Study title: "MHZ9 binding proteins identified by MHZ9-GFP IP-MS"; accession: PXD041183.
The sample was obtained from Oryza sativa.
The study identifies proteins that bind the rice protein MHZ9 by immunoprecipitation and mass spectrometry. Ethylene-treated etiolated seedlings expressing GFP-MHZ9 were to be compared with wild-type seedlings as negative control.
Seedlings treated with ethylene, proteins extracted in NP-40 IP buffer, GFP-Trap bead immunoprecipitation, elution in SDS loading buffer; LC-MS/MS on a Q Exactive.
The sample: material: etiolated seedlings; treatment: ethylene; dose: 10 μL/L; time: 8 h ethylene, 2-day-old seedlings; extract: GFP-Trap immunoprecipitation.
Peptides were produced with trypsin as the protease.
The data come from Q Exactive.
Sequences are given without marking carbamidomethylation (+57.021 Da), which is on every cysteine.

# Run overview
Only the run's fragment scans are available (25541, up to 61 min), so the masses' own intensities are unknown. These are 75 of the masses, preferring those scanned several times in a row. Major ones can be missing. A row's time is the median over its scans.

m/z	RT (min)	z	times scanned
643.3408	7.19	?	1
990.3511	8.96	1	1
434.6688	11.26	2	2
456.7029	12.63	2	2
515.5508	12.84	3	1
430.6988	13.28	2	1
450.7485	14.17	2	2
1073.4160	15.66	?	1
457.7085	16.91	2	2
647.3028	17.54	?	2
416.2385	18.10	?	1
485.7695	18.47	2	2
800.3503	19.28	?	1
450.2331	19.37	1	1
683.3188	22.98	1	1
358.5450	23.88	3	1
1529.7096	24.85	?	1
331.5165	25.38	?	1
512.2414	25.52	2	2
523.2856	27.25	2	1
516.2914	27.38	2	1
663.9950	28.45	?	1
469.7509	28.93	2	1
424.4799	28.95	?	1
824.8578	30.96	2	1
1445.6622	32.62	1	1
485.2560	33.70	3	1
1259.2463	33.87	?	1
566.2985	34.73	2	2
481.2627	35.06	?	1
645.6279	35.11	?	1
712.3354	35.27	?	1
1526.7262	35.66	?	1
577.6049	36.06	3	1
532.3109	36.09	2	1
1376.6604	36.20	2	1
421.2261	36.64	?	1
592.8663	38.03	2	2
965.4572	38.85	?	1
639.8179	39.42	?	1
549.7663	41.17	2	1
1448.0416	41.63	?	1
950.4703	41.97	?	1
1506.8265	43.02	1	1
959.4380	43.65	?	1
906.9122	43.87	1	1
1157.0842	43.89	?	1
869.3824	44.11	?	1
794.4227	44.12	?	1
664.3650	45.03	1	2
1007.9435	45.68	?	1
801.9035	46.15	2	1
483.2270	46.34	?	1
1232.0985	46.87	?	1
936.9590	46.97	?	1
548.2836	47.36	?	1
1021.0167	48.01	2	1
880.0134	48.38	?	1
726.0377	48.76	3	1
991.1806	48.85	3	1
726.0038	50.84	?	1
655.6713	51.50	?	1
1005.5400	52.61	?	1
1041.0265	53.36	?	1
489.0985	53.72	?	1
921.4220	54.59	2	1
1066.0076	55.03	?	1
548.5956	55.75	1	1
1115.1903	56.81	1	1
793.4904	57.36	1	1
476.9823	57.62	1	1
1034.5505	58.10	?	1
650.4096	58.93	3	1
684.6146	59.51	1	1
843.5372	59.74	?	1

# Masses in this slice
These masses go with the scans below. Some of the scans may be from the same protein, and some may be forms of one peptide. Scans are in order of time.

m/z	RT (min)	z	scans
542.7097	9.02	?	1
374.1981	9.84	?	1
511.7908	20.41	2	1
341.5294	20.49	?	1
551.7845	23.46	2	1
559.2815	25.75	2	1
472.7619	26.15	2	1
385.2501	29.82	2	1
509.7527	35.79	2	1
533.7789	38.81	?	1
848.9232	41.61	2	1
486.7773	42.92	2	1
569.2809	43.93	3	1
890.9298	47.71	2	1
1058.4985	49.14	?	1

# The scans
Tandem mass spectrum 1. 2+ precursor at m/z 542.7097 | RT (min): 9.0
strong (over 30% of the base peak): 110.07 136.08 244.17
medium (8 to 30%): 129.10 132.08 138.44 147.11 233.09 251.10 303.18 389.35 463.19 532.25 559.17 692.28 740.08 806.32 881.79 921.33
Assignments: 136.08 = immonium Y | 251.10 = a2+ | 303.18 = y3+ | 532.25 = y5+ | 692.28 = y6+ | 806.32 = y7+
Leading candidate: YDNCNDAGR (prob. 95%)

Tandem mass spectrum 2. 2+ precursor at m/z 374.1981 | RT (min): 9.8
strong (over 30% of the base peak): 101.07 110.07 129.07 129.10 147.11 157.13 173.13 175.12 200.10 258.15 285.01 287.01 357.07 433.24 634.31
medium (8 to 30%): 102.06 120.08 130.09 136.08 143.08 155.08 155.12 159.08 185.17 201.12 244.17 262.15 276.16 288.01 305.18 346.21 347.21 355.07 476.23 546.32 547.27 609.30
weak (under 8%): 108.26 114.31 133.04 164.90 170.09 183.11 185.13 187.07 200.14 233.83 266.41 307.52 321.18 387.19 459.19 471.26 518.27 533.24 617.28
Assignments: 102.06 = immonium E | 129.10 = y1-H2O+ | 130.09 = y1-NH3+ | 147.11 = y1+ | 173.13 = a2+ | 183.11 = b2-H2O+ | 201.12 = b2+ | 244.17 = a3+ | 258.15 = y2-H2O+ | 276.16 = y2+ | 387.19 = y3-H2O+ | 476.23 = y4+ | 547.27 = y5+ | 617.28 = y6-NH3+ | 634.31 = y6+
Leading candidate: LSAAEEK (prob. 85%)

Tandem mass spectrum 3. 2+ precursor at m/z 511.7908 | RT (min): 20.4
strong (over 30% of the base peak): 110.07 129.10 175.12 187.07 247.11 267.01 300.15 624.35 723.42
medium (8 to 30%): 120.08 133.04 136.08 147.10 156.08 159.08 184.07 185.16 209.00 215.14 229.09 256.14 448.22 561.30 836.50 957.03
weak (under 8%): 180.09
Assignments: 110.07 = immonium H | 159.08 = a2+ | 175.12 = y1+ | 187.07 = b2+ | 256.14 = y4++ | 300.15 = b3+ | 624.35 = y5+ | 723.42 = y6+
Leading candidate: GEIVIHAQR (prob. 99%)

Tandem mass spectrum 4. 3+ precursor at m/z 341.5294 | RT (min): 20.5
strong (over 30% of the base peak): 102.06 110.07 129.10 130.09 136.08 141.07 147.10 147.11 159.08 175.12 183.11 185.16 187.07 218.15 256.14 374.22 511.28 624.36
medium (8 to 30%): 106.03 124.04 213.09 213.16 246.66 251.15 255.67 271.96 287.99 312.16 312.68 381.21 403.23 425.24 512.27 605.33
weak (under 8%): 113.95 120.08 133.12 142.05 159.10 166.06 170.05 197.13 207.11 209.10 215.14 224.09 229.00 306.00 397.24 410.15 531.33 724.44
Same neutral mass as scan 3, at another charge and at about the same time. Shared peaks include scan 3's b2+, y1+, y4++ and y5+.
Assignments: 102.06 = immonium E | 110.07 = immonium H | 159.08 = a2+ | 175.12 = y1+ | 187.07 = b2+ | 256.14 = y4++ | 312.68 = y5++ | 374.22 = y3+ | 381.21 = b4-H2O+ | 511.28 = y4+ | 624.36 = y5+
Leading candidate: GEIVIHAQR (prob. 98%)

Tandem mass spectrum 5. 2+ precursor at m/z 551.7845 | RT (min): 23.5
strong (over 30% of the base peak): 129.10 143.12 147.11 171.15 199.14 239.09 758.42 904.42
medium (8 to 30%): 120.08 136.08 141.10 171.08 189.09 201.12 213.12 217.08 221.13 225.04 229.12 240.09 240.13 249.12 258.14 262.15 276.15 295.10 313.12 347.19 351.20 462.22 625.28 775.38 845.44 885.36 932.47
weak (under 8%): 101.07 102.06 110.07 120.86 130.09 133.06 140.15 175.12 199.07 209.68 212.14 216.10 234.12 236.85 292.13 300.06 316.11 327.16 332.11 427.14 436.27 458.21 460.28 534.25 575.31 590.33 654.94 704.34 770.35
Assignments: 102.06 = immonium E | 129.10 = y1-H2O+ | 130.09 = y1-NH3+ | 147.11 = y1+ | 171.15 = a2+ | 199.14 = b2+ | 258.14 = y2-H2O+ | 276.15 = y2+ | 316.11 = internal AED | 347.19 = y3+ | 460.28 = y4+ | 575.31 = y5+ | 625.28 = b6-H2O+ | 704.34 = y6+ | 775.38 = y7+ | 904.42 = y8+
Leading candidate: VVEAEDIAEK (prob. 99%)

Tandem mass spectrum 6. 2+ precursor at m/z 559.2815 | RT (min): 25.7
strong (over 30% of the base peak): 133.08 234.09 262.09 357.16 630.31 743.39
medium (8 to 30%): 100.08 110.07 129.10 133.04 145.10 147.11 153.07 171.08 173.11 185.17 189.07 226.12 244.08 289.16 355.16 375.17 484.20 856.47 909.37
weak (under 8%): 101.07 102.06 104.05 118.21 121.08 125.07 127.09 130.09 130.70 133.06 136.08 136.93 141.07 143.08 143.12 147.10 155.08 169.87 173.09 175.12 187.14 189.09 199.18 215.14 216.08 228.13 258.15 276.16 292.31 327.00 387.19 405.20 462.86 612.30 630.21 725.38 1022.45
Assignments: 101.07 = immonium Q | 102.06 = immonium E | 129.10 = y1-H2O+ | 130.09 = y1-NH3+ | 133.04 = a1+ | 147.11 = y1+ | 187.14 = internal TI-CO | 215.14 = internal TI | 226.12 = internal PQ | 234.09 = a2+ | 244.08 = b2-H2O+ | 258.15 = y2-H2O+ | 262.09 = b2+ | 276.16 = y2+ | 355.16 = internal PQE | 357.16 = b3-H2O+ | 375.17 = b3+ | 387.19 = y3-H2O+ | 405.20 = y3+ | 484.20 = internal PQEE | 612.30 = y5-H2O+ | 630.31 = y5+ | 725.38 = y6-H2O+ | 743.39 = y6+ | 856.47 = y7+
Leading candidate: CTILPQEEK (prob. 99%)

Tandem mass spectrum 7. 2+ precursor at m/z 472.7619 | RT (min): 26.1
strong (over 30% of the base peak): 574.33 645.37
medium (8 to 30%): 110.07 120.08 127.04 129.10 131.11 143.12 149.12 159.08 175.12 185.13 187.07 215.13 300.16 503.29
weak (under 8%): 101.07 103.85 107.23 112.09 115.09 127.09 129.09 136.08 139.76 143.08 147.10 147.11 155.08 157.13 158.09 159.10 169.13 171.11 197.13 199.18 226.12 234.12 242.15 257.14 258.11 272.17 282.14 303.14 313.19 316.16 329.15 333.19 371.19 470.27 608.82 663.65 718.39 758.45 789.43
Assignments: 112.09 = immonium R-NH3 | 115.09 = internal AA-CO | 143.08 = internal AA | 143.12 = internal GI-CO | 157.13 = internal AI-CO | 158.09 = y1-NH3+ | 159.08 = a2+ | 171.11 = internal GI | 175.12 = y1+ | 185.13 = internal AI | 187.07 = b2+ | 242.15 = internal AGI | 282.14 = b3-H2O+ | 300.16 = b3+ | 313.19 = internal IAAG | 316.16 = y3-NH3+ | 333.19 = y3+ | 371.19 = b4+ | 503.29 = y5+ | 574.33 = y6+ | 645.37 = y7+ | 758.45 = y8+
Leading candidate: DAIAAGIASR (prob. 99%)

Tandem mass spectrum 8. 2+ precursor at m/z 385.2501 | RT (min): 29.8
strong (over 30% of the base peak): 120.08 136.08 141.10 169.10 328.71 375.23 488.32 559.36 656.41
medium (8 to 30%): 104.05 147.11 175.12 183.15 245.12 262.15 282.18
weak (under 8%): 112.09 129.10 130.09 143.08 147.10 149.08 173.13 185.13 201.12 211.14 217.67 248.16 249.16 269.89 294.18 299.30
Assignments: 112.09 = immonium R-NH3 | 141.10 = internal PA-CO | 169.10 = internal PA | 173.13 = internal IS-CO | 175.12 = y1+ | 183.15 = a2+ | 185.13 = internal AI | 201.12 = internal IS | 211.14 = b2+ | 245.12 = y2-NH3+ | 262.15 = y2+ | 282.18 = b3+ | 328.71 = y6++ | 375.23 = y3+ | 488.32 = y4+ | 559.36 = y5+ | 656.41 = y6+
Leading candidate: IPAIISR (prob. 99%)

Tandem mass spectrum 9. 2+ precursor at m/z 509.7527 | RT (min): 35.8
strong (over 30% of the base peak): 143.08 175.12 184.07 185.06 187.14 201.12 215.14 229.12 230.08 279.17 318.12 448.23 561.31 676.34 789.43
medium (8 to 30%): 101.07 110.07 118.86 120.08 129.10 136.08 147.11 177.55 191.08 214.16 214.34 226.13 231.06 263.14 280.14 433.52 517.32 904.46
Assignments: 175.12 = y1+ | 201.12 = internal DL-CO | 229.12 = internal DL | 230.08 = b2+ | 318.12 = y2-NH3+ | 448.23 = y3+ | 561.31 = y4+ | 676.34 = y5+ | 789.43 = y6+ | 904.46 = y7+
Leading candidate: NDLDLICR (prob. 99%)

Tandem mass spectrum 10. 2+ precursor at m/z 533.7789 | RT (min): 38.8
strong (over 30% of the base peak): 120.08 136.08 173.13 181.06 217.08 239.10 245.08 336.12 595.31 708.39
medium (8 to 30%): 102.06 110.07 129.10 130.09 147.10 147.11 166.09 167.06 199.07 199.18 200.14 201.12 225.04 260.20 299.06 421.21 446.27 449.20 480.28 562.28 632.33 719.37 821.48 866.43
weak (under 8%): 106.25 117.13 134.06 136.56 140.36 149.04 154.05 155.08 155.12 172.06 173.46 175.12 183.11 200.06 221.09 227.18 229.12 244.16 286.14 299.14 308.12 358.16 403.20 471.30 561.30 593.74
Assignments: 120.08 = immonium F | 173.13 = a2+ | 175.12 = y1+ | 183.11 = b2-H2O+ | 201.12 = b2+ | 446.27 = y4+ | 561.30 = y5+ | 632.33 = y6+ | 719.37 = y7+ | 866.43 = y8+
Leading candidate: SLFSADAISR (prob. 95%)
Probable second peptide in the scan: DEIIDGYIK, charge 2, m/z 533.28; its peaks: 147.11 = y1+ | 245.08 = b2+ | 260.20 = y2+ | 358.16 = b3+ | 480.28 = y4+ | 595.31 = y5+ | 708.39 = y6+ | 821.48 = y7+

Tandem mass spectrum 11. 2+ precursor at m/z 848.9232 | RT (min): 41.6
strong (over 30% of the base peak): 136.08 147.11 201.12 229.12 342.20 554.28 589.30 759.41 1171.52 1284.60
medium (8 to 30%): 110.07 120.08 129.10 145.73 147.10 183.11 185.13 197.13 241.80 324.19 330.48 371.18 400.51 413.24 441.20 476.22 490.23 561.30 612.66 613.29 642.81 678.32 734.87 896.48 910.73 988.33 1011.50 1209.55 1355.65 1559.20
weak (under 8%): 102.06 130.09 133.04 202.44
Assignments: 102.06 = a1+ | 110.07 = immonium H | 129.10 = y1-H2O+ | 130.09 = y1-NH3+ | 133.04 = immonium C(cam) | 147.11 = y1+ | 185.13 = internal IA | 201.12 = a2+ | 229.12 = b2+ | 324.19 = b3-H2O+ | 342.20 = b3+ | 371.18 = internal PCL | 413.24 = b4+ | 642.81 = y10++ | 678.32 = y11++ | 734.87 = y12++ | 759.41 = y6+ | 896.48 = y7+ | 1011.50 = y8+ | 1171.52 = y9+ | 1284.60 = y10+ | 1355.65 = y11+
Leading candidate: EVIALCDHPCLLEK (prob. 99%)

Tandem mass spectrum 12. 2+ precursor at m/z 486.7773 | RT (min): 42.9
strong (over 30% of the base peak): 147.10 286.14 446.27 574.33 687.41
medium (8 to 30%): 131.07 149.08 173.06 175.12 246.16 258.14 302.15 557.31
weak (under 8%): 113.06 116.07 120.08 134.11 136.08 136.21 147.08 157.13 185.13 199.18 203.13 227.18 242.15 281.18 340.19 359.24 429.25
Assignments: 157.13 = internal LA-CO | 173.06 = b2+ | 175.12 = y1+ | 185.13 = internal LA | 199.18 = internal IL-CO | 227.18 = internal IL | 242.15 = internal LQ | 246.16 = y2+ | 258.14 = a3+ | 286.14 = b3+ | 359.24 = y3+ | 429.25 = y4-NH3+ | 446.27 = y4+ | 557.31 = y5-NH3+ | 574.33 = y5+ | 687.41 = y6+
Leading candidate: DGILQSLAR (prob. 99%)

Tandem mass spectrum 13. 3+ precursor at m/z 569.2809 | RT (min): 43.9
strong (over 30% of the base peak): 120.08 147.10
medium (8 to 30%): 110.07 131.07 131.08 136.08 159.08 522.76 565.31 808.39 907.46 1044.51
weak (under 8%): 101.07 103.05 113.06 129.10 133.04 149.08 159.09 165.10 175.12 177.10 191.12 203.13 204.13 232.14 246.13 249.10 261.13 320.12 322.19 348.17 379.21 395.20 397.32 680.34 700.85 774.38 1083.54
Assignments: 101.07 = immonium Q | 110.07 = immonium H | 120.08 = immonium F | 131.08 = a2+ | 136.08 = immonium Y | 159.08 = b2+ | 175.12 = y1+ | 232.14 = y2+ | 320.12 = internal GFD | 379.21 = internal LQH | 395.20 = y3+ | 522.76 = y9++ | 565.31 = y5+ | 680.34 = y6+ | 700.85 = y12++ | 774.38 = y13++ | 808.39 = y7+ | 907.46 = y8+ | 1044.51 = y9+
Leading candidate: TGFDLQHVQDGLYGR (prob. 99%)

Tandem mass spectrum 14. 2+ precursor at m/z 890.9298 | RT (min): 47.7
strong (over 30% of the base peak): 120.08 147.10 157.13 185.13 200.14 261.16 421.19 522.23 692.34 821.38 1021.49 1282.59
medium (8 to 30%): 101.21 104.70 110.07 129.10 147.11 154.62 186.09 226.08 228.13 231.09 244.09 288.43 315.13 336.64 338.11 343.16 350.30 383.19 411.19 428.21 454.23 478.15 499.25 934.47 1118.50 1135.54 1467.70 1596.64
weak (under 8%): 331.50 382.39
Assignments: 120.08 = immonium F | 129.10 = y1-H2O+ | 147.11 = y1+ | 157.13 = a2+ | 185.13 = b2+ | 186.09 = internal NA | 226.08 = internal EN-H2O | 244.09 = internal EN | 261.16 = y2+ | 315.13 = internal ENA | 411.19 = b4-NH3+ | 421.19 = y3+ | 428.21 = b4+ | 499.25 = b5+ | 522.23 = y4+ | 692.34 = y6+ | 821.38 = y7+ | 934.47 = y8+ | 1021.49 = y9+ | 1118.50 = y10-NH3+ | 1135.54 = y10+ | 1282.59 = y11+ | 1467.70 = y13+
Leading candidate: ALENAFNSLEGITCNK (prob. 99%)

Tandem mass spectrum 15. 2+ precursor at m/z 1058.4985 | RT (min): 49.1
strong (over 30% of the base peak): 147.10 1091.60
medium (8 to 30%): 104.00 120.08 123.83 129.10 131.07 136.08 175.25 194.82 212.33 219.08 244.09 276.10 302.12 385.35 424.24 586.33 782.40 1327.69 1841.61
Assignments: 120.08 = immonium F | 129.10 = y1-H2O+ | 136.08 = immonium Y | 219.08 = b2+ | 276.10 = b3+ | 782.40 = y7+ | 1091.60 = y10+
Leading candidate: SMGYNEDDLPLVSFQSVSK (prob. 60%)

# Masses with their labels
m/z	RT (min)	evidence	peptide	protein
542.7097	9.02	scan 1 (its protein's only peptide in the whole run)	YDNCNDAGR	Os10g0493600 (rests on one peptide)
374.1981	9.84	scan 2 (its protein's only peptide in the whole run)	LSAAEEK	Histone H1 (A3B820) (rests on one peptide)
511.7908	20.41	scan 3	GEIVIHAQR	Alanine aminotransferase 2 (Q94HC5)
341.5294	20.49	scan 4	GEIVIHAQR	Alanine aminotransferase 2 (Q94HC5)
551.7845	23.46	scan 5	VVEAEDIAEK	Os01g0916400 protein (A0A8J8Y8E3)
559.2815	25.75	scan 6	CTILPQEEK	Alanine aminotransferase 2 (Q94HC5)
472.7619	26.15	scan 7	DAIAAGIASR	Alanine aminotransferase 2 (Q94HC5)
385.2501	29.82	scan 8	IPAIISR	Alanine aminotransferase 2 (Q94HC5)
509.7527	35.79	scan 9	NDLDLICR	Serine/threonine-protein phosphatase (A0A8J8YLW7)
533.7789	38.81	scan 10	SLFSADAISR	Alanine aminotransferase 2 (Q94HC5)
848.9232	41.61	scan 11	EVIALCDHPCLLEK	Alanine aminotransferase 2 (Q94HC5)
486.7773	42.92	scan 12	DGILQSLAR	Alanine aminotransferase 2 (Q94HC5)
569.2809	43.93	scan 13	TGFDLQHVQDGLYGR	Os01g0916400 protein (A0A8J8Y8E3)
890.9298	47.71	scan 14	ALENAFNSLEGITCNK	Alanine aminotransferase 2 (Q94HC5)
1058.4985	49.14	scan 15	SMGYNEDDLPLVSFQSVSK (uncertain)	Alanine aminotransferase 2 (Q94HC5), if the peptide is right

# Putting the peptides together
- Scans 3, 4, 6, 7, 8, 10, 11, 12 and 14: 8 peptides of Alanine aminotransferase 2 (OSJNBb0061I18.10, Q94HC5). These scans cover residues 25-33, 71-84, 89-98, 125-134, 367-375, 379-394 and 455-470 of its 484 residues. Scan 15 may belong here too.
- Scans 5 and 13: 2 peptides of Os01g0916400 protein (Os01g0916400, A0A8J8Y8E3). These scans cover residues 129-138 and 220-234 of its 482 residues.